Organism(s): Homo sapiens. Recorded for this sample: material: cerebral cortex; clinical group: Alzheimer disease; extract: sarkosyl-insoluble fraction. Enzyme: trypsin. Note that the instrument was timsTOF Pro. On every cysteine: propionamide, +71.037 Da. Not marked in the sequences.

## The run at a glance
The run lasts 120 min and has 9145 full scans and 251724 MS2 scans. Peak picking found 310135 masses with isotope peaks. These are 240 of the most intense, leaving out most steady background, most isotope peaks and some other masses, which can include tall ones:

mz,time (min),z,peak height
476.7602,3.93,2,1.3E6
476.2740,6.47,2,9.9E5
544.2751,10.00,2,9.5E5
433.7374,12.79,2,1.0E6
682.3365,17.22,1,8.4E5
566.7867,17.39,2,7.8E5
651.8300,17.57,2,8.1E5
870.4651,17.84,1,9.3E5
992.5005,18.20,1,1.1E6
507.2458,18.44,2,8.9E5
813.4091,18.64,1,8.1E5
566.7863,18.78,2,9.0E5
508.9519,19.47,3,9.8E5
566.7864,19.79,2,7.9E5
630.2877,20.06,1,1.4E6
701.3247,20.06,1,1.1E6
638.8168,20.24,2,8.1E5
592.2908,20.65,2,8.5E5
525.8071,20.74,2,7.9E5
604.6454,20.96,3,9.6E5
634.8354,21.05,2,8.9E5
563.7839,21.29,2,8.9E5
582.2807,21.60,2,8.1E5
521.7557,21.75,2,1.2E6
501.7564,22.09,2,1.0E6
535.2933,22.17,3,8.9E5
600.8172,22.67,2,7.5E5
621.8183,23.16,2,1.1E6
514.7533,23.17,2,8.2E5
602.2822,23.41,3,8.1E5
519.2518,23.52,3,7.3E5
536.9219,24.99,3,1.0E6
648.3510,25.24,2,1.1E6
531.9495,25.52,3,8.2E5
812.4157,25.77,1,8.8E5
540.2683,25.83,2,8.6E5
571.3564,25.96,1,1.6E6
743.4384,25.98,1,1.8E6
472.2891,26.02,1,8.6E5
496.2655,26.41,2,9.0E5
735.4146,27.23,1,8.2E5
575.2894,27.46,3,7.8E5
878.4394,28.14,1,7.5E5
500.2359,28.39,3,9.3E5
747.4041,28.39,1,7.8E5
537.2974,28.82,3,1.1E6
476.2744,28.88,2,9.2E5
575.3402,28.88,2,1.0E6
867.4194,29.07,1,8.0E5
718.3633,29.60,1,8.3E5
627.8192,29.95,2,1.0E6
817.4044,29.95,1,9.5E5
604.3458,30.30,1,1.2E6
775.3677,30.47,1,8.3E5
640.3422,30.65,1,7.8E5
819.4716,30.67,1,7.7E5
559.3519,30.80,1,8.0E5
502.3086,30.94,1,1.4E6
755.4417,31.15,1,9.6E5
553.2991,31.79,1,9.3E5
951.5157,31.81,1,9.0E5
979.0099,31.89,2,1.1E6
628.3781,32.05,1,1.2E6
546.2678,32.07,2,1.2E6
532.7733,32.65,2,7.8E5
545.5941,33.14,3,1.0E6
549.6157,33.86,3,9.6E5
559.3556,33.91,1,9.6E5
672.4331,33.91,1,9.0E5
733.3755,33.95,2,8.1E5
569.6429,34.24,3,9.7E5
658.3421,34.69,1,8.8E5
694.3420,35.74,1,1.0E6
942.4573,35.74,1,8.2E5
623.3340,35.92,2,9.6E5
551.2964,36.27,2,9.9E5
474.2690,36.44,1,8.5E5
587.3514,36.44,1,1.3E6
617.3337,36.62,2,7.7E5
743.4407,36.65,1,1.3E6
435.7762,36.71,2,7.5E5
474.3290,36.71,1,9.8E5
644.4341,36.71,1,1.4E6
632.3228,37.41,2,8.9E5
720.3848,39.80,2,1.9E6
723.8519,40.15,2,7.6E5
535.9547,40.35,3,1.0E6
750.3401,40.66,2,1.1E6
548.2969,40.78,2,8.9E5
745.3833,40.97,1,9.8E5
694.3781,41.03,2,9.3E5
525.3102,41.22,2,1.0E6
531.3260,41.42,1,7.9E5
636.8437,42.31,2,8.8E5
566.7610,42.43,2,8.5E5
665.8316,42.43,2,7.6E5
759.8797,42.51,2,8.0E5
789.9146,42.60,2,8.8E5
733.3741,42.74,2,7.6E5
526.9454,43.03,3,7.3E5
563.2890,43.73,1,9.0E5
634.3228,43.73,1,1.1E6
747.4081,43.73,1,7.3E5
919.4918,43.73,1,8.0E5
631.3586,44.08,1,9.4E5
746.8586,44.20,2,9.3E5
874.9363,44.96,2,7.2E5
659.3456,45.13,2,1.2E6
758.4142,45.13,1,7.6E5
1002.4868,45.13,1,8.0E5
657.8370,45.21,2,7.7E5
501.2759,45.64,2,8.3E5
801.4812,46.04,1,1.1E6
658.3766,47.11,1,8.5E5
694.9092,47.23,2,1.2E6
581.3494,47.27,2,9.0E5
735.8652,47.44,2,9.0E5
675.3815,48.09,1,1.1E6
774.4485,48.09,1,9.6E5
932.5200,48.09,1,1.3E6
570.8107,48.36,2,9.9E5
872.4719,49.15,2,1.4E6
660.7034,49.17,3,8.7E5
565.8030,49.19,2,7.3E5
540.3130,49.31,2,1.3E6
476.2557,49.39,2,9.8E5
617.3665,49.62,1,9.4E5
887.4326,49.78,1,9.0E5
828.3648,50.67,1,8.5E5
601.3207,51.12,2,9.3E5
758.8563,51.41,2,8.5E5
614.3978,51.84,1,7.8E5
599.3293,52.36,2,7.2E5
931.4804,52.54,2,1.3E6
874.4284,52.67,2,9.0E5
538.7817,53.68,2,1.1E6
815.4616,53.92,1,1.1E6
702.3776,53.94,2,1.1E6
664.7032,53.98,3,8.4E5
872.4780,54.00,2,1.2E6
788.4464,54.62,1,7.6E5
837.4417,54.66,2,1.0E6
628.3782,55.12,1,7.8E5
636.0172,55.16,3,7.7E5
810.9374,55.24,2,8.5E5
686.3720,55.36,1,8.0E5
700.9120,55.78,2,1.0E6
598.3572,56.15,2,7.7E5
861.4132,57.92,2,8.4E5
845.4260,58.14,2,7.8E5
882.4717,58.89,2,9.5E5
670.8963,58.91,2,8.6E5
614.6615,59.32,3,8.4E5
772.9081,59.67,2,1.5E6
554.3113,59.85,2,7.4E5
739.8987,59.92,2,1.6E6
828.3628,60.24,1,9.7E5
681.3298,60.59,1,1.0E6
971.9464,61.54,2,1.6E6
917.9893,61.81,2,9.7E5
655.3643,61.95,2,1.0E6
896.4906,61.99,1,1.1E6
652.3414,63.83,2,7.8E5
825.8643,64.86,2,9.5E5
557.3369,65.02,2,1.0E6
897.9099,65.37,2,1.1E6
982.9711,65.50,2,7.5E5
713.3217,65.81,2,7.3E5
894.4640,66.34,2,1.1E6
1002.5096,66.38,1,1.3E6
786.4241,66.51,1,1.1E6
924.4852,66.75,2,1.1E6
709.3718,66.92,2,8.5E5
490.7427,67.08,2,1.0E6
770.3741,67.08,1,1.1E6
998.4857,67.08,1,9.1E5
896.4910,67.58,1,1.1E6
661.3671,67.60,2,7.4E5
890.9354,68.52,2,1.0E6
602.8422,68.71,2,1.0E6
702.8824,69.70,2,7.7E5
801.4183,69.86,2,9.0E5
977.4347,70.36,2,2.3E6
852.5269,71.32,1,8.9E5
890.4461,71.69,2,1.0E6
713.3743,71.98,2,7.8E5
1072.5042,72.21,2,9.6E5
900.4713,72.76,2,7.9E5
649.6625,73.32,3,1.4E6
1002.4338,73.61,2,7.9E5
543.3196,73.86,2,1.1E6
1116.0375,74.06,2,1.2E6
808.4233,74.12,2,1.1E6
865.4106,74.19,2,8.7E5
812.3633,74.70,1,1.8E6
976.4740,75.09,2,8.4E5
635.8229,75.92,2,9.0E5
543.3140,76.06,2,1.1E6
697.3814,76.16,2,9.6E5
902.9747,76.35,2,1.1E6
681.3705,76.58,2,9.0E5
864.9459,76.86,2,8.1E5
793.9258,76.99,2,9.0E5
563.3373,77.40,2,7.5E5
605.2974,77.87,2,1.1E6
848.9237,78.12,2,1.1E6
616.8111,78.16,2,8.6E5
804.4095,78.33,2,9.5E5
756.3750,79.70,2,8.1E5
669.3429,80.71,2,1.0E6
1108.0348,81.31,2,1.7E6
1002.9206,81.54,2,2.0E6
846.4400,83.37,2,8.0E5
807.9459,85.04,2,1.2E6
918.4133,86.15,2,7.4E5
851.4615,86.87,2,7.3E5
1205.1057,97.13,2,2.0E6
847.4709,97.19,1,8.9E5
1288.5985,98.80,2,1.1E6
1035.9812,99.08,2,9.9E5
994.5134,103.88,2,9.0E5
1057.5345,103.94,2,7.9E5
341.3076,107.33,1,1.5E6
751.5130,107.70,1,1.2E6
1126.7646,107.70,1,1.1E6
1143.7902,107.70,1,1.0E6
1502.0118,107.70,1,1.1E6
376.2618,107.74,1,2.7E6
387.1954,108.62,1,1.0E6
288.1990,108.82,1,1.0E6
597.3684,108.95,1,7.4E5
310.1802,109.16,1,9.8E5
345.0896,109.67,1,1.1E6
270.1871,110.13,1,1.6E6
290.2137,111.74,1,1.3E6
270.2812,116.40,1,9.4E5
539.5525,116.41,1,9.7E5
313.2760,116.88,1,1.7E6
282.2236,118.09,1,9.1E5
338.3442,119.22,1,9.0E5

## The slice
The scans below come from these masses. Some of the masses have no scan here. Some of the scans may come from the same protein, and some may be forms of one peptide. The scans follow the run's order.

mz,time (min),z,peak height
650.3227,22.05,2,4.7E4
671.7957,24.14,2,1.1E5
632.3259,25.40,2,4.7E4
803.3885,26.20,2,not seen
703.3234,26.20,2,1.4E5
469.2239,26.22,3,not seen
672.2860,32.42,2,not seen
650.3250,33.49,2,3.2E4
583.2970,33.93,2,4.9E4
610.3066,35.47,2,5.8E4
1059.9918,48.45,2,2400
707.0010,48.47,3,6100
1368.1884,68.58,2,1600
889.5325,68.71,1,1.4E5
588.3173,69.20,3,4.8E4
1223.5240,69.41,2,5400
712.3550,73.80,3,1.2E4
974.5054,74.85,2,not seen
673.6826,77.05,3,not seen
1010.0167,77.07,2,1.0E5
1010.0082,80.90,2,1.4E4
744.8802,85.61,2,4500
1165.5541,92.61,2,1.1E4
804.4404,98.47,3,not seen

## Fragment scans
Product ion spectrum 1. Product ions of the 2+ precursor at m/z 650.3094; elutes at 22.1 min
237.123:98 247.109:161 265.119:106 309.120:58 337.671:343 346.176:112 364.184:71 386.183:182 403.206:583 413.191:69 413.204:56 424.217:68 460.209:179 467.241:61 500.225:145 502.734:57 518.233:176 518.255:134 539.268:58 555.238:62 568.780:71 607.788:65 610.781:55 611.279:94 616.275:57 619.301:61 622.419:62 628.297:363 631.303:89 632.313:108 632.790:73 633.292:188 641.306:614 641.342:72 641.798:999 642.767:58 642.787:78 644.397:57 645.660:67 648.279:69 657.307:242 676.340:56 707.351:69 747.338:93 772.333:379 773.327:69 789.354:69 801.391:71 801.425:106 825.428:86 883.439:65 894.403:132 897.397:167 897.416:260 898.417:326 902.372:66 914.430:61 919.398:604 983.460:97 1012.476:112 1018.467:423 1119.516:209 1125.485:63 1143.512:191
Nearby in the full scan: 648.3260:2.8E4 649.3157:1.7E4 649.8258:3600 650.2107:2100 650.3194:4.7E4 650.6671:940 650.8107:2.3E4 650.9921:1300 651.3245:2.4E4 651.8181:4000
Proposed sequence: YTVFDRDNNR
Conf.: 0.99
Protein: Cathepsin D (CTSD, P07339)
Fragment annotation: a2 237.12; b2-H2O 247.11; b2 265.12; y5++ 337.67; b3-H2O 346.18; b3 364.18; y3-NH3 386.18; y3 403.21; y7-NH3++ 460.21; y4-H2O 500.23; y4 518.23; y8++ 518.26; y9++ 568.78; precursor-H2O++ 641.31; precursor-NH3++ 641.80; y5-NH3 657.31; y6-NH3 772.33; y6 789.35; b7 897.42; y7-NH3 919.40; y8-NH3 1018.47; y9-NH3 1119.52; b9 1125.49

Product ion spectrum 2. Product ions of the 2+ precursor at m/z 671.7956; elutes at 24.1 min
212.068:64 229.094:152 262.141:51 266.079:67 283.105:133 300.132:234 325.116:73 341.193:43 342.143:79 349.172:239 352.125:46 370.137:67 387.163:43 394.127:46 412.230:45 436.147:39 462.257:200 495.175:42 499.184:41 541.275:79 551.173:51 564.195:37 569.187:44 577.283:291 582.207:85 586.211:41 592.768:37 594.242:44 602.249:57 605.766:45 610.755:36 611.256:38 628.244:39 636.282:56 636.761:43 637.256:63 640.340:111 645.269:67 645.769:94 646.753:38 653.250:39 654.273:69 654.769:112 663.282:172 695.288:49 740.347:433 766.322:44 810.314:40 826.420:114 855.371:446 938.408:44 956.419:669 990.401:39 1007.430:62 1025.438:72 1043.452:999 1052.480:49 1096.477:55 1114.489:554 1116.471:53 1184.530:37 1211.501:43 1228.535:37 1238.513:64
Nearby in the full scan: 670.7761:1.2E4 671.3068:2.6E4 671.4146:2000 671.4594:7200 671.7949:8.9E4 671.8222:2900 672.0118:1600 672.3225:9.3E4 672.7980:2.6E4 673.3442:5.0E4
Proposed sequence: NNASTDYDLSDK
Conf.: 0.99
Protein: Large ribosomal subunit protein uL3 (RPL3, P39023)
Fragment annotation: b2-NH3 212.07; b2 229.09; y2 262.14; b3-NH3 283.11; b3 300.13; y3 349.17; b4-NH3 370.14; b4 387.16; internal-DYD 394.13; y4 462.26; internal-TDYD 495.18; y5 577.28; b6-NH3 586.21; y11-H2O++ 605.77; precursor-NH3++ 663.28; y6 740.35; y7 855.37; y8-H2O 938.41; y8 956.42; y9-H2O 1025.44; y9 1043.45; y10-H2O 1096.48; y10 1114.49; y11-NH3 1211.50; y11 1228.54

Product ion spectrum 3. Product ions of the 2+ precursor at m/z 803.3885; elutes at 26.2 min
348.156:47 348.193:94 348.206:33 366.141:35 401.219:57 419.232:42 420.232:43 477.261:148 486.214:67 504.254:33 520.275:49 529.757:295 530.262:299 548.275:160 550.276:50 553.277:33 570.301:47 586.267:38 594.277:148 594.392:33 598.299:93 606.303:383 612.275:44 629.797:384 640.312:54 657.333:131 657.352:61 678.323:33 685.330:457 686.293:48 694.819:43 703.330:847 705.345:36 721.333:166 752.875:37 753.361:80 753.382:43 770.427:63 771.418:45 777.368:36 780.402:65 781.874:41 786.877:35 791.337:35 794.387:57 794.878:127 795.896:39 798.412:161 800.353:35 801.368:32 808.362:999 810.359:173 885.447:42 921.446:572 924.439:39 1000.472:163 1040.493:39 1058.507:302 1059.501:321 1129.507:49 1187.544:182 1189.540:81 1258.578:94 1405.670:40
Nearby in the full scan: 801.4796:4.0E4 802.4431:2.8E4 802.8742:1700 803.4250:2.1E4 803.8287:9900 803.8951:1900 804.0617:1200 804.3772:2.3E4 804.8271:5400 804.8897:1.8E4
Proposed sequence: TVFAEHISDECKR
Conf.: 0.99
Protein: Large ribosomal subunit protein uL3 (RPL3, P39023)
Fragment annotation: internal-FAE 348.16; b3 348.19; b4-H2O 401.22; b4 419.23; y3 477.26; a5 520.28; y8++ 529.76; b5-H2O 530.26; b5 548.28; y9++ 594.28; y4 606.30; y10++ 629.80; a6 657.33; b6 685.33; y11-NH3++ 694.82; y11++ 703.33; y5 721.33; y12++ 752.88; y12++ 13C 753.38; b7-H2O 780.40; y6-NH3 791.34; precursor-H2O++ 794.39; precursor-NH3++ 794.88; b7 798.41; y6 808.36; b8 885.45; y7 921.45; b9 1000.47; y8-H2O 1040.49; y8 1058.51; y8 13C 1059.50; b10 1129.51; y9 1187.54; y10 1258.58; y11 1405.67

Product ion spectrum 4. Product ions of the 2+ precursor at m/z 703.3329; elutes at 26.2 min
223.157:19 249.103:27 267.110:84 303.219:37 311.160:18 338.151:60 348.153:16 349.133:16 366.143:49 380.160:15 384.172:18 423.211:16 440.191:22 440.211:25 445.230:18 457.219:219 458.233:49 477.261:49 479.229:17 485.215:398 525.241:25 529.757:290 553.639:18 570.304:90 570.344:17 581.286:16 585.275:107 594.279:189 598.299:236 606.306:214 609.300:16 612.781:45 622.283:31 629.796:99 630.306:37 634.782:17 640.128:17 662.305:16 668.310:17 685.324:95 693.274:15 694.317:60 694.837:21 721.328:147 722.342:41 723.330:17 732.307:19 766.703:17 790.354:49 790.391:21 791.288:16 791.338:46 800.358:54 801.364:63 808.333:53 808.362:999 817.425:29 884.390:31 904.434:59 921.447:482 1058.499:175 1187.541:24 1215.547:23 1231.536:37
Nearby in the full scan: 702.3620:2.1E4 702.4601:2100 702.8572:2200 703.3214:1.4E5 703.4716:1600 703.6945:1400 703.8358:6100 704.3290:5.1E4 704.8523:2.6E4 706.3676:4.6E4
Against scan 3, this peptide measures about 200.11 Da lighter. Shared peaks include that scan's y5, y6, y7, y8, y8++, y9, y9++ and y10++. Moved by the same mass: that scan's b6 to 485.22 (b4 here), b7 to 598.30 (b5 here), b8 to 685.32 (b6 here), b9 to 800.36 (b7 here).
Proposed sequence: FAEHISDECKR
Conf.: 0.99
Protein: Large ribosomal subunit protein uL3 (RPL3, P39023)
Fragment annotation: internal-EH 267.11; y2 303.22; b3 348.15; a4 457.22; y3 477.26; b4 485.22; y8++ 529.76; a5 570.30; y9-H2O++ 585.28; y9++ 594.28; b5 598.30; y4 606.31; y10++ 629.80; b6 685.32; precursor-H2O++ 694.32; y5 721.33; y6-H2O 790.35; y6-NH3 791.34; b7 800.36; y6 808.36; y7 921.45; y8 1058.50; y9 1187.54; b10 1231.54

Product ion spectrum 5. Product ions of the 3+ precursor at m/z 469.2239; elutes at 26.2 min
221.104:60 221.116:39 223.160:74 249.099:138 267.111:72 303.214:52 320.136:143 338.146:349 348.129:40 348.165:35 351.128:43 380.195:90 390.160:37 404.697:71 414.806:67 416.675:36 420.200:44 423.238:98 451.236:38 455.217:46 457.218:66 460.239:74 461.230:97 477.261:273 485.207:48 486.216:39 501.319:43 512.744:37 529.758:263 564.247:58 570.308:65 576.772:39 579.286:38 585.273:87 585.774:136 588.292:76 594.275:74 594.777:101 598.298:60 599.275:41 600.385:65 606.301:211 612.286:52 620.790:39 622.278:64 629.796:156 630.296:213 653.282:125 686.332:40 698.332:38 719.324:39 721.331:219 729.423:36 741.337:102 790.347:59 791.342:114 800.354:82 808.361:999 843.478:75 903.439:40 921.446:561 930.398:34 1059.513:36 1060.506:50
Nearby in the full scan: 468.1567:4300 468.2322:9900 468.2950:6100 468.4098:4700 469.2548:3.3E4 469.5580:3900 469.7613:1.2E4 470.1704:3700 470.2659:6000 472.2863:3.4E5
The same neutral mass as scan 4, in a different charge state and at about the same time. The peaks in common include that scan's y3, y4, y5, y6, y7, y8++, y9++ and y10++.
Proposed sequence: FAEHISDECKR
Conf.: 0.99
Protein: Large ribosomal subunit protein uL3 (RPL3, P39023)
Fragment annotation: internal-EH-H2O 249.10; internal-EH 267.11; y2 303.21; internal-AEH-H2O 320.14; internal-AEH 338.15; internal-EHI 380.20; y10+++ 420.20; a4 457.22; y3-NH3 460.24; y7++ 461.23; y3 477.26; b4 485.21; y8++ 529.76; y9-H2O++ 585.27; y9-NH3++ 585.77; y4-H2O 588.29; y9++ 594.28; y9++ 13C 594.78; b5 598.30; y4 606.30; y10-H2O++ 620.79; y10++ 629.80; y10++ 13C 630.30; y5 721.33; y6-H2O 790.35; y6-NH3 791.34; b7 800.35; y6 808.36; y7-H2O 903.44; y7 921.45

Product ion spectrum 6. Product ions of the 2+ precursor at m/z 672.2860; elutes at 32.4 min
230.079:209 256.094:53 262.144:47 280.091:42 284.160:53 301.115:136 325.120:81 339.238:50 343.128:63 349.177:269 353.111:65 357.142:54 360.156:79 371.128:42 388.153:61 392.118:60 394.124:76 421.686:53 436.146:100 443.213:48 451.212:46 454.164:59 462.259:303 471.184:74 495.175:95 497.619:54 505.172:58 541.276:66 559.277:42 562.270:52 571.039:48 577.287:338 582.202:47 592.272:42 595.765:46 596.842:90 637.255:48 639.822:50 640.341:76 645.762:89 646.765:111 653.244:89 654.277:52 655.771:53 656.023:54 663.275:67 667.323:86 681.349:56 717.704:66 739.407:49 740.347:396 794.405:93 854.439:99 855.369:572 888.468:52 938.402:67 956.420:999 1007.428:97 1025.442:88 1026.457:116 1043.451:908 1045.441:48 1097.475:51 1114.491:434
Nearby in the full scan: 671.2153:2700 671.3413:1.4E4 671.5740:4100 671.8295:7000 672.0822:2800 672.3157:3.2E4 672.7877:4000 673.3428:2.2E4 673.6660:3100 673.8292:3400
Compared with scan 2, the neutral mass is about 0.98 Da heavier. Recurring here: that scan's y3, y4, y5, y6, y7, y8, y9 and y10. Shifted by that mass: scan 2's b2 to 230.08, b3 to 301.12, b4 to 388.15.
Proposed sequence: N[Deamidated]NASTDYDLSDK
Conf.: 0.65
Could also be: NN[Deamidated]ASTDYDLSDK (confidence 0.35)
Same sequence; the site is what is uncertain.
Protein: Large ribosomal subunit protein uL3 (RPL3, P39023)
Fragment annotation (top candidate): b2 230.08; y2 262.14; b3 301.12; y3 349.18; a4 360.16; b4-NH3 371.13; b4 388.15; internal-DYD 394.12; y4 462.26; b5-H2O 471.18; internal-TDYD 495.18; y5-H2O 559.28; y5 577.29; precursor-H2O++ 663.28; y6 740.35; y7 855.37; y8-H2O 938.40; y8 956.42; y9-H2O 1025.44; y9 1043.45; y10-NH3 1097.48; y10 1114.49

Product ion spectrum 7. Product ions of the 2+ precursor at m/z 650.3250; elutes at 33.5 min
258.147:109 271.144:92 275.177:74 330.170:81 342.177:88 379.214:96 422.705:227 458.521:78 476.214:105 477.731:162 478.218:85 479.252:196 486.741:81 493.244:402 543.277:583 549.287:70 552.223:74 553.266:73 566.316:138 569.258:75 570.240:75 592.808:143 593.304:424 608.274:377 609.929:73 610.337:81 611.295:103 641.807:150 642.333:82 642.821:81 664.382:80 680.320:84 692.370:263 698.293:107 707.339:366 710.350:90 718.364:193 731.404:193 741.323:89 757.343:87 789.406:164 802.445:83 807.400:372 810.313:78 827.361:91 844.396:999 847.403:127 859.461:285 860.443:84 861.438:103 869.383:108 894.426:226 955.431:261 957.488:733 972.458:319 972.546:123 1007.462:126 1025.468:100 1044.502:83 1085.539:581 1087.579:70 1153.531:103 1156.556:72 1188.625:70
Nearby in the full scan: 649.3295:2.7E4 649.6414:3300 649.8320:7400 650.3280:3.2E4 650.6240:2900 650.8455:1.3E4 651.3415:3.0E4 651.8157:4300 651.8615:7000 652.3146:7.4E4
Proposed sequence: DVLQHVDSMQK
Conf.: 0.99
Protein: Monoglyceride lipase (MGLL, Q99685)
Fragment annotation: y2-NH3 258.15; y7++ 422.71; y4-NH3 476.21; y8-H2O++ 477.73; y8-NH3++ 478.22; y4 493.24; y9++ 543.28; y10++ 592.81; b5 593.30; y5 608.27; precursor-NH3++ 641.81; a6 664.38; b6 692.37; y6 707.34; b7 807.40; y7 844.40; b8 894.43; y8-NH3 955.43; y8 972.46; b9-H2O 1007.46; b9 1025.47; y9 1085.54; b10 1153.53

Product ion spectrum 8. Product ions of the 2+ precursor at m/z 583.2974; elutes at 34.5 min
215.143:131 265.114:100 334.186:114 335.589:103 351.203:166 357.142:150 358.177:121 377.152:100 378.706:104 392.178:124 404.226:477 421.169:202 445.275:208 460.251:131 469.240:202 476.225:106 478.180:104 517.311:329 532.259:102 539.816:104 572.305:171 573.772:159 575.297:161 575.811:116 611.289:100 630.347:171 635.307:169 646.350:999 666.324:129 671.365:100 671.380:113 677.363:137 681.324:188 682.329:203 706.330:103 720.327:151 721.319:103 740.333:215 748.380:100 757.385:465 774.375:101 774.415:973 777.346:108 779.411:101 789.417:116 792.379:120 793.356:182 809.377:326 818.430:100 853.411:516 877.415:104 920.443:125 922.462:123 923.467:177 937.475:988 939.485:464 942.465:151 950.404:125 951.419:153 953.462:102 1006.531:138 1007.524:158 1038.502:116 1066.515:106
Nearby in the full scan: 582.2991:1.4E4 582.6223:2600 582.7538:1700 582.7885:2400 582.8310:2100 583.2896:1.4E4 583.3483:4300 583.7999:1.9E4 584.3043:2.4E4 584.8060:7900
Proposed sequence: VEYQELTGAR
Conf.: 0.99
Protein: RNA-binding protein Nova-1 (NOVA1, P51513) (or a close relative)
Fragment annotation: y7-H2O++ 378.71; b3 392.18; y4 404.23; internal-EYQ 421.17; y8++ 469.24; y5 517.31; y6 646.35; y7-NH3 757.39; y7 774.42; b8 920.44; y8 937.48; y9 1066.52

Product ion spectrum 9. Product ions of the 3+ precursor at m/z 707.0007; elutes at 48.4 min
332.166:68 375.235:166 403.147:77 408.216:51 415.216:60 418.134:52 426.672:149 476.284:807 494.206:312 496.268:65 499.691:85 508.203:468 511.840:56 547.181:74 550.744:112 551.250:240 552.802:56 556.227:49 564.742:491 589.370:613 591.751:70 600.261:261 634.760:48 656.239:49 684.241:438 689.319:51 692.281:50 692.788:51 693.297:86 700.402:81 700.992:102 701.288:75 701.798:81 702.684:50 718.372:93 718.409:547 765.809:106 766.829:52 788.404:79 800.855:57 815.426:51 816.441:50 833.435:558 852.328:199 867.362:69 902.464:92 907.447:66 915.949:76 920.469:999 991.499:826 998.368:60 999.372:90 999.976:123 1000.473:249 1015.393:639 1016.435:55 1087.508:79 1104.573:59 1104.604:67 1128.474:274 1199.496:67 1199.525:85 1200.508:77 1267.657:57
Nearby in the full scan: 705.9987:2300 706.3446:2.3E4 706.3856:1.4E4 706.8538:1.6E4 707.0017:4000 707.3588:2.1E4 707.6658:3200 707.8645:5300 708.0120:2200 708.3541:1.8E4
Proposed sequence: CNEEHPAYLASDEITTVR
Conf.: 0.99
Protein: Dynamin-like GTPase OPA1, mitochondrial (OPA1, O60313)
Fragment annotation: y3 375.24; internal-ASDE 403.15; y7-H2O++ 408.22; b3 418.13; b7++ 426.67; y4 476.28; b8-NH3++ 499.69; b8++ 508.20; b4 547.18; y10++ 552.80; b9-NH3++ 556.23; b9++ 564.74; y5 589.37; b10-NH3++ 591.75; b10++ 600.26; b11-H2O++ 634.76; b5 684.24; b12-H2O++ 692.28; b12-NH3++ 692.79; y6-H2O 700.40; precursor-H2O+++ 700.99; b12++ 701.29; y13++ 718.37; y6 718.41; b13++ 765.81; y7-H2O 815.43; y7 833.44; b7 852.33; y8-H2O 902.46; y16-NH3++ 907.45; y16++ 915.95; y8 920.47; y9 991.50; b8-NH3 998.37; b8 1015.39; y10 1104.60; b9 1128.47; b10 1199.53; y11 1267.66

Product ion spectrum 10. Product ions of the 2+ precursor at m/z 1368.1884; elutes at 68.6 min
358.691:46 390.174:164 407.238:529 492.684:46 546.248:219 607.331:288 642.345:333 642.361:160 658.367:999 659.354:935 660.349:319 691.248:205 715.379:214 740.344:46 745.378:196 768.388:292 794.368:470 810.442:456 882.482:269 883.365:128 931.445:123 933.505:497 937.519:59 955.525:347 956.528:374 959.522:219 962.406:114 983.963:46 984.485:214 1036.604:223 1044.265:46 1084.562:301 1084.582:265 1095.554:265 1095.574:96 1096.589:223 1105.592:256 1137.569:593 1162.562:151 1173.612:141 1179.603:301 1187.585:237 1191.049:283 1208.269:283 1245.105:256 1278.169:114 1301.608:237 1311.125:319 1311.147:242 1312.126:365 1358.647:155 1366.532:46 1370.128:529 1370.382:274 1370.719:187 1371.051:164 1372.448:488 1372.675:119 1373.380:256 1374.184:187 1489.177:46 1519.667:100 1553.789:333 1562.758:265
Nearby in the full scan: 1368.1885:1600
Proposed sequence: LPSSSGLPAADVSPATAEEPLSPSTPTR
Conf.: 0.90
Protein: Zinc finger ZZ-type and EF-hand domain-containing protein 1 (ZZEF1, O43149)
Fragment annotation: b7 642.35; y7 745.38; y15-H2O++ 768.39; b9 810.44; y9-H2O 937.52; y9 955.53; y9 13C 956.53; y10 1084.56; y22-NH3++ 1095.55; b12 1095.57; y15 1553.79

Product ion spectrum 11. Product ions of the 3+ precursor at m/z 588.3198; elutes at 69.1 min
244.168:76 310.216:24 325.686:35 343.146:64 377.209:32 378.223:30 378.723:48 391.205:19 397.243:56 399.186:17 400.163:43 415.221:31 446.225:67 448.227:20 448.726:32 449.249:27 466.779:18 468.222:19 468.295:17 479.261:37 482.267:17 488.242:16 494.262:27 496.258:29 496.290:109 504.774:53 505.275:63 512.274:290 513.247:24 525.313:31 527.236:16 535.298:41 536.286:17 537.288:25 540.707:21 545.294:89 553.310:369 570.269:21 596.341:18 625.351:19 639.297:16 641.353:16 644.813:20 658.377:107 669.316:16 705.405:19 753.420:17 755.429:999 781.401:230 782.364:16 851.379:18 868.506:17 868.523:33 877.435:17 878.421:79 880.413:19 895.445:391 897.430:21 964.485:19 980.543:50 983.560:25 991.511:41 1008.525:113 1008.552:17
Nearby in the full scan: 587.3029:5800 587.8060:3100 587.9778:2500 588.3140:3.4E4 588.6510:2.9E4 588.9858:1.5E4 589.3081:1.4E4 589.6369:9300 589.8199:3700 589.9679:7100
Proposed sequence: no reliable match

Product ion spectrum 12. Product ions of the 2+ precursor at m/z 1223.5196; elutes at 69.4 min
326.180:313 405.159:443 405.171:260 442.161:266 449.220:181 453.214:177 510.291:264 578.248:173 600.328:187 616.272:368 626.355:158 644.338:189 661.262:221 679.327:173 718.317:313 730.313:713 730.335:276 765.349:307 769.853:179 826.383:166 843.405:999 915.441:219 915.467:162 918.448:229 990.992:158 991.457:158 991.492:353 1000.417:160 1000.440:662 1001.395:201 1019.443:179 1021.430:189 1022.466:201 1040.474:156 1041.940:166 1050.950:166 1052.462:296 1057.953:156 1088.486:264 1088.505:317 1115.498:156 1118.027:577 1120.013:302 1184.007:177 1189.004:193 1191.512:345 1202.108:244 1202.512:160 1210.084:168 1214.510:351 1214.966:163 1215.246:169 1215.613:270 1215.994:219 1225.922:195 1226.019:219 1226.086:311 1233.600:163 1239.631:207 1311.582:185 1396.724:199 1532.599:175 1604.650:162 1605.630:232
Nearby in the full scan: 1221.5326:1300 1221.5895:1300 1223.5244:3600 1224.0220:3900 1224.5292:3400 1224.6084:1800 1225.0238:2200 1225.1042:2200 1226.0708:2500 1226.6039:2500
Proposed sequence: WM[Oxidation]APEVIACDENPDATYDYR
Conf.: 0.35
Could also be: W[Oxidation]MAPEVIACDENPDATYDYR (confidence 0.10)
Same sequence; the site is what is uncertain.
Protein: Mitogen-activated protein kinase kinase kinase kinase 4 (MAP4K4, O95819) (or a close relative), if the peptide is right
Fragment annotation (top candidate): b3 405.16; internal-YDY 442.16; y3 453.21; internal-PEVIA 510.29; y4 616.27; b6 730.31; b7 843.41; y8 1000.44; y17++ 1021.43; b9 1088.49; precursor-CH4SO++ 1191.51; precursor-H2O++ 1214.51; y12 1532.60

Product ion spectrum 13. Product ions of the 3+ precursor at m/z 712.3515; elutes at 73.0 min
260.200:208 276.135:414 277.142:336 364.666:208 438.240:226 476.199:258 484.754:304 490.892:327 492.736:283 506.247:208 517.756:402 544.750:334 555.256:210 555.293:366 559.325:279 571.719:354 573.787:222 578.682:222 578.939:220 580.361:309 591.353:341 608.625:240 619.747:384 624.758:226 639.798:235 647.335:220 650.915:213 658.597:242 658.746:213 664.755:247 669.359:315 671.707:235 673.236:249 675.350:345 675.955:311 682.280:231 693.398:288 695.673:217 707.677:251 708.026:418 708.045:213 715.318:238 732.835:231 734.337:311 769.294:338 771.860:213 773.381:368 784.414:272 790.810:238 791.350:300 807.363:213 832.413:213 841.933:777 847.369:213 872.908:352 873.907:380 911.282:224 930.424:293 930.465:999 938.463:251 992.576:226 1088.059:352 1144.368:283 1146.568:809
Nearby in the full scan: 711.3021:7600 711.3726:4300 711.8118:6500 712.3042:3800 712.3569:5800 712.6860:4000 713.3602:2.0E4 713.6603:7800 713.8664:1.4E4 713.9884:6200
Proposed sequence: FQISNN[Deamidated]GQVPCHFSFIPK
Conf.: 0.65
Protein: Inositol polyphosphate 5-phosphatase OCRL (OCRL, Q01968), if the peptide is right
Fragment annotation: b2 276.14; y7++ 438.24; y9++ 573.79; y5 591.35; y13++ 773.38; b14-H2O++ 807.36; y15++ 873.91; y16++ 930.47; y9 1146.57

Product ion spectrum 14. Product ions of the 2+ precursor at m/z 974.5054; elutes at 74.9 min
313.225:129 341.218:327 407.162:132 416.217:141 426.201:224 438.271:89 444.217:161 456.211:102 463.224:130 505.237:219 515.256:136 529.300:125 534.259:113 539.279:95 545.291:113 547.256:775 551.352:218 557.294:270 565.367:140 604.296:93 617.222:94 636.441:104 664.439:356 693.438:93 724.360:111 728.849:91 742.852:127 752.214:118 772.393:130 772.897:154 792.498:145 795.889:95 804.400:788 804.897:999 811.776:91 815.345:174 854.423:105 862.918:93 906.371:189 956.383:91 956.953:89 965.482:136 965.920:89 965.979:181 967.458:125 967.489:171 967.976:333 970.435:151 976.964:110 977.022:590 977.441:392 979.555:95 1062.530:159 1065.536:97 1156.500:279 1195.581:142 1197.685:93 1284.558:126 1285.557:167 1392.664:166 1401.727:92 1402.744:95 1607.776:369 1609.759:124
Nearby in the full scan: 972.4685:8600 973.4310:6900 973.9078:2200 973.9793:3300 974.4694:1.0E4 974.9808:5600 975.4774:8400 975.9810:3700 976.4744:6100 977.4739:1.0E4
Proposed sequence: IGAVPLIQGEYM[Oxidation]IPCEK
Conf.: 0.90
Protein: Cathepsin D (CTSD, P07339)
Fragment annotation: a4 313.23; b4 341.22; b5 438.27; y4 547.26; b6 551.35; a7 636.44; b7 664.44; y13-CH4SO++ 772.39; y13-CH4SO++ 13C 772.90; b8 792.50; y13-NH3++ 795.89; y13++ 804.40; y13++ 13C 804.90; precursor-H2O++ 965.48; precursor-NH3++ 965.98; y7 970.44; y9 1156.50; y10 1284.56; y10 13C 1285.56; y13 1607.78

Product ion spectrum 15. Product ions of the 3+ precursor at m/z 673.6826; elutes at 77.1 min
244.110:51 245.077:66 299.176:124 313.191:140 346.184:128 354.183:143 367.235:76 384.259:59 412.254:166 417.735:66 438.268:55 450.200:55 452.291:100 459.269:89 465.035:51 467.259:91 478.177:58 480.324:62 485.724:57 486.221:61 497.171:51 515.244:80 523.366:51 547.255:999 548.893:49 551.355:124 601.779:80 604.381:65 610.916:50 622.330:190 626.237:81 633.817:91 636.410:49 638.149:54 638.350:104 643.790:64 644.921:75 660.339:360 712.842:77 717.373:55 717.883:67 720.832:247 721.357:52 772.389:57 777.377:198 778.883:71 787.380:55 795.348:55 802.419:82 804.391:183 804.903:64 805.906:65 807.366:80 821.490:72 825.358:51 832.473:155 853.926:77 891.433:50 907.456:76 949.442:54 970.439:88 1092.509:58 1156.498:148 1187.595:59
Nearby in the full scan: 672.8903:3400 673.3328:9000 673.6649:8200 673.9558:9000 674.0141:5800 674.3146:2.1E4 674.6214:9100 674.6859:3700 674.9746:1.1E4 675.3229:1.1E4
Against scan 14, the neutral mass is about 71.03 Da heavier. Shared peaks include scan 14's y4, y7, y9 and y13++. Shifted by that mass: scan 14's b4 to 412.25 (b5 here).
Proposed sequence: AIGAVPLIQGEYM[Oxidation]IPCEK
Conf.: 0.90
Protein: Cathepsin D (CTSD, P07339)
Fragment annotation: b4 313.19; a5 384.26; b5 412.25; y3 450.20; y7++ 485.72; y7++ 13C 486.22; internal-GEYM[Oxidation] 497.17; y4 547.26; b7-H2O 604.38; internal-PLIQGE 638.35; y5 660.34; y13-CH4SO++ 772.39; y13++ 804.39; y6 807.37; y14++ 853.93; y7 970.44; y9 1156.50
Probable second peptide in the scan: LTVSWLKDDEPLYIGNR [z=3] - y3 346.18; y4 459.27; y5 622.33; b10 1187.60

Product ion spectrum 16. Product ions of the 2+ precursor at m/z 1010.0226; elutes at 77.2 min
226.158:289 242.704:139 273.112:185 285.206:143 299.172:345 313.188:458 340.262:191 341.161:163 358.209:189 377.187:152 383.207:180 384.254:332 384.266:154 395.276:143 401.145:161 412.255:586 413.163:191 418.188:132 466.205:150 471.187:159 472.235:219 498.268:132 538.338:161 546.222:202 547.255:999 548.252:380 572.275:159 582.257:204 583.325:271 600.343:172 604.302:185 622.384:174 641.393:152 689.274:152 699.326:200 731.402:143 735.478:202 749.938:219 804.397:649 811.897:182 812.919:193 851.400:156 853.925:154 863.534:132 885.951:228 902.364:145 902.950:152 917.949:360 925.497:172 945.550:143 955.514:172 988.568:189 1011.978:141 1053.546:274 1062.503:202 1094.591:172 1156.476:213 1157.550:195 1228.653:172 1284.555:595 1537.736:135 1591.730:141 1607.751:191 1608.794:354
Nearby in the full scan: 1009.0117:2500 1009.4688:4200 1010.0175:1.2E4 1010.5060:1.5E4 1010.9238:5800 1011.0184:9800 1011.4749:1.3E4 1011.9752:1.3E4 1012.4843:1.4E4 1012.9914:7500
The same neutral mass as scan 15, at another charge and at about the same time. Shared peaks include that scan's b4, b5, y4, y13++ and y14++.
Proposed sequence: AIGAVPLIQGEYM[Oxidation]IPCEK
Conf.: 0.90
Protein: Cathepsin D (CTSD, P07339)
Fragment annotation: internal-IQG 299.17; b4 313.19; internal-PCE 401.15; b5 412.26; y4 547.26; b7 622.38; y11++ 699.33; b8 735.48; y13++ 804.40; y14++ 853.93; b9 863.53; y16++ 917.95; y10 1284.56; y13 1607.75

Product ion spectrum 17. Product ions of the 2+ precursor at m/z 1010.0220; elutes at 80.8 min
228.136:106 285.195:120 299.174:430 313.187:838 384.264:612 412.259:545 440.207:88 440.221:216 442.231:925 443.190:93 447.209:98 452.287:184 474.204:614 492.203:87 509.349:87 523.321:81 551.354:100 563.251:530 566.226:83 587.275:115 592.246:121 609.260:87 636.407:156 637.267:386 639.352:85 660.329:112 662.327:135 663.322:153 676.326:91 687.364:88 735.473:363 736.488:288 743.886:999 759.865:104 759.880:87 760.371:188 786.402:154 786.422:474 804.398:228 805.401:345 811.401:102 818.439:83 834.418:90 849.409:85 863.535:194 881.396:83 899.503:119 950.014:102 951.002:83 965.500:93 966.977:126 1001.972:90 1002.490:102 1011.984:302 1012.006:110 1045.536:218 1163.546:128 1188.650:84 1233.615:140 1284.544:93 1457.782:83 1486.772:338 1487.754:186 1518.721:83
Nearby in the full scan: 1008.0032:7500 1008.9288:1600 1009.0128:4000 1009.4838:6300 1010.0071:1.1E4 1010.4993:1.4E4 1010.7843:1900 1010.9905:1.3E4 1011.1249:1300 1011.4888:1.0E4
Proposed sequence: no confident match

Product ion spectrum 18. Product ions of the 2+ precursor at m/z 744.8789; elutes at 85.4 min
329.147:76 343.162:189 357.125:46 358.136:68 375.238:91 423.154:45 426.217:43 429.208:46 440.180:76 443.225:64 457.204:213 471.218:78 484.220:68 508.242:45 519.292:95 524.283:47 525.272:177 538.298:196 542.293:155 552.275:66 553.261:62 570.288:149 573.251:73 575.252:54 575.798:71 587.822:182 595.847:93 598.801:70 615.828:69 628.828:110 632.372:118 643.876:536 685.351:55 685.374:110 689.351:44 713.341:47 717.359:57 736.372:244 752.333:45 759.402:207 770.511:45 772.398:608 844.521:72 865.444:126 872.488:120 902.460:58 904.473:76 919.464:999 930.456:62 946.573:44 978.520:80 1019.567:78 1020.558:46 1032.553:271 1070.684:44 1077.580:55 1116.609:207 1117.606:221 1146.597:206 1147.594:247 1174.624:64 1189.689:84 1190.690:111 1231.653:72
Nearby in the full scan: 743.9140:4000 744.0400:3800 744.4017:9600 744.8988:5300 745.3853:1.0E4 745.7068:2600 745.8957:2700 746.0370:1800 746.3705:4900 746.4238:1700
Proposed sequence: VDQNIFSFYLSR
Conf.: 0.99
Protein: Cathepsin D (CTSD, P07339)
Fragment annotation: b3 343.16; internal-DQN 358.14; y3 375.24; a4 429.21; b4-NH3 440.18; b4 457.20; internal-DQNI 471.22; y4 538.30; a5 542.29; b5-H2O 552.28; b5-NH3 553.26; b5 570.29; y10-H2O++ 628.83; y5 685.37; b6 717.36; precursor-NH3++ 736.37; y6 772.40; y7 919.46; y8 1032.55; y9 1146.60; y9 13C 1147.59

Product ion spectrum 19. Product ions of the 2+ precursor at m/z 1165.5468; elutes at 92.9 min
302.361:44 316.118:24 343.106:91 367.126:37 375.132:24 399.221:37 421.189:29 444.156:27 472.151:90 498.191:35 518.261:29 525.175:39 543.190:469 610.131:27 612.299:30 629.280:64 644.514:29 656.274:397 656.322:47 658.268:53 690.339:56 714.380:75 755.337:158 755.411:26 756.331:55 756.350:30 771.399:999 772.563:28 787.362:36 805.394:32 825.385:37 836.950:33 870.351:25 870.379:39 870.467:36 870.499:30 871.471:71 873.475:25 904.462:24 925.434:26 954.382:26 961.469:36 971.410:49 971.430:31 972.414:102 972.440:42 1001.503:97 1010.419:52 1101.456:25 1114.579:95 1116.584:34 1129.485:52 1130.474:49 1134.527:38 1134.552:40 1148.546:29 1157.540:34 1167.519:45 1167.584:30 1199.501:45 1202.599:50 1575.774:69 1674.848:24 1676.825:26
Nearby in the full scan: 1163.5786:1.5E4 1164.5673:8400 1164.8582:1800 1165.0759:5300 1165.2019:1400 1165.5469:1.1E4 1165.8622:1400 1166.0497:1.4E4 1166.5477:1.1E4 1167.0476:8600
Proposed sequence: [Glu->pyro-Glu]-EGCEAIVDTGTSLMVGPVDEVR
Conf.: 0.75
Protein: Cathepsin D (CTSD, P07339), if the peptide is right
Fragment annotation: b3 343.11; internal-CEA 375.13; a4 444.16; b4 472.15; y4 518.26; b5-H2O 525.18; b5 543.19; b6 656.27; y6 714.38; b7 755.34; y7 771.40; b8 870.38; y8 870.47; b9 971.41; y9 1001.50; b10-H2O 1010.42; y10 1114.58; b11 1129.49; y15 1575.77; y16 1674.85

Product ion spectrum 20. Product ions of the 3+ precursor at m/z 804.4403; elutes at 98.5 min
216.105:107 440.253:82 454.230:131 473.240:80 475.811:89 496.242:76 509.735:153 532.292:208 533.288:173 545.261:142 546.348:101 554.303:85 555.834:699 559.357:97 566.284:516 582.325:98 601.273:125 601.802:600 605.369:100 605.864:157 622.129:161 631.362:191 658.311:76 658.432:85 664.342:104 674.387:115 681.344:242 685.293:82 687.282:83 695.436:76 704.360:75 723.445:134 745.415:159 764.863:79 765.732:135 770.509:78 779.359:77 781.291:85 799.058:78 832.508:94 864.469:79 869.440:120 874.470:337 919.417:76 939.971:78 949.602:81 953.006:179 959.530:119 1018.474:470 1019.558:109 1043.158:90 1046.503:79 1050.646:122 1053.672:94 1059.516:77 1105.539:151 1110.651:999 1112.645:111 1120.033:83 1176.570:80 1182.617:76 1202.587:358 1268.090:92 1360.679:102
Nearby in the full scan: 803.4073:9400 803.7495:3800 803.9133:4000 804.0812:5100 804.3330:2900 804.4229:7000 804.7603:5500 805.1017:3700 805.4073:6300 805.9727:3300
Proposed sequence: STDGSKDVVEIAVPENLVGAILGK
Conf.: 0.60
Protein: RNA-binding protein Nova-1 (NOVA1, P51513), if the peptide is right
Fragment annotation: internal-PENL 454.23; b10++ 509.74; y11++ 555.83; b11++ 566.28; b12++ 601.80; y12++ 605.37; y8 770.51; b17-NH3++ 869.44; b10 1018.47; y11 1110.65; b12 1202.59

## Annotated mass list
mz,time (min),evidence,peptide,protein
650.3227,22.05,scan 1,YTVFDRDNNR,CTSD
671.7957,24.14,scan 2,NNASTDYDLSDK,RPL3
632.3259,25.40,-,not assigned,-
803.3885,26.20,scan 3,TVFAEHISDECKR,RPL3
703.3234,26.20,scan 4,FAEHISDECKR,RPL3
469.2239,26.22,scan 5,FAEHISDECKR,RPL3
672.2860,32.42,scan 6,N[Deamidated]NASTDYDLSDK (site uncertain),RPL3
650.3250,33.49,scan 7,DVLQHVDSMQK,MGLL
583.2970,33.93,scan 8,VEYQELTGAR,NOVA1 (or a close relative)
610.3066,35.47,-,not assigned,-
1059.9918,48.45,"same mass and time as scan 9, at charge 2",CNEEHPAYLASDEITTVR,OPA1
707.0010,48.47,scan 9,CNEEHPAYLASDEITTVR,OPA1
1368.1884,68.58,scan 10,LPSSSGLPAADVSPATAEEPLSPSTPTR,ZZEF1
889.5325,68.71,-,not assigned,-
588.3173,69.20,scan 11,not assigned,-
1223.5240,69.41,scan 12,WM[Oxidation]APEVIACDENPDATYDYR (only a guess),"MAP4K4 (or a close relative), if the peptide is right"
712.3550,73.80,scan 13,FQISNN[Deamidated]GQVPCHFSFIPK (uncertain),"OCRL, if the peptide is right"
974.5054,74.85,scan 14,IGAVPLIQGEYM[Oxidation]IPCEK,CTSD
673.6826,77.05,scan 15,AIGAVPLIQGEYM[Oxidation]IPCEK,CTSD
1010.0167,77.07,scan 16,AIGAVPLIQGEYM[Oxidation]IPCEK,CTSD
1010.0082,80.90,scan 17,not assigned,-
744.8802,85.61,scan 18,VDQNIFSFYLSR,CTSD
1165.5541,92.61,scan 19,[Glu->pyro-Glu]-EGCEAIVDTGTSLMVGPVDEVR (uncertain),"CTSD, if the peptide is right"
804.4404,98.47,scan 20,STDGSKDVVEIAVPENLVGAILGK (uncertain),"NOVA1, if the peptide is right"

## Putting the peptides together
- Scans 1, 14, 15, 16 and 18: 4 peptides of Cathepsin D (CTSD, P07339). These scans cover residues 224-235, 314-331 and 394-403 of its 412 residues. Scan 19 may belong here too.
- Scans 2, 3, 4, 5 and 6: 3 peptides of Large ribosomal subunit protein uL3 (RPL3, P39023). These scans cover residues 104-116 and 301-312 of its 403 residues.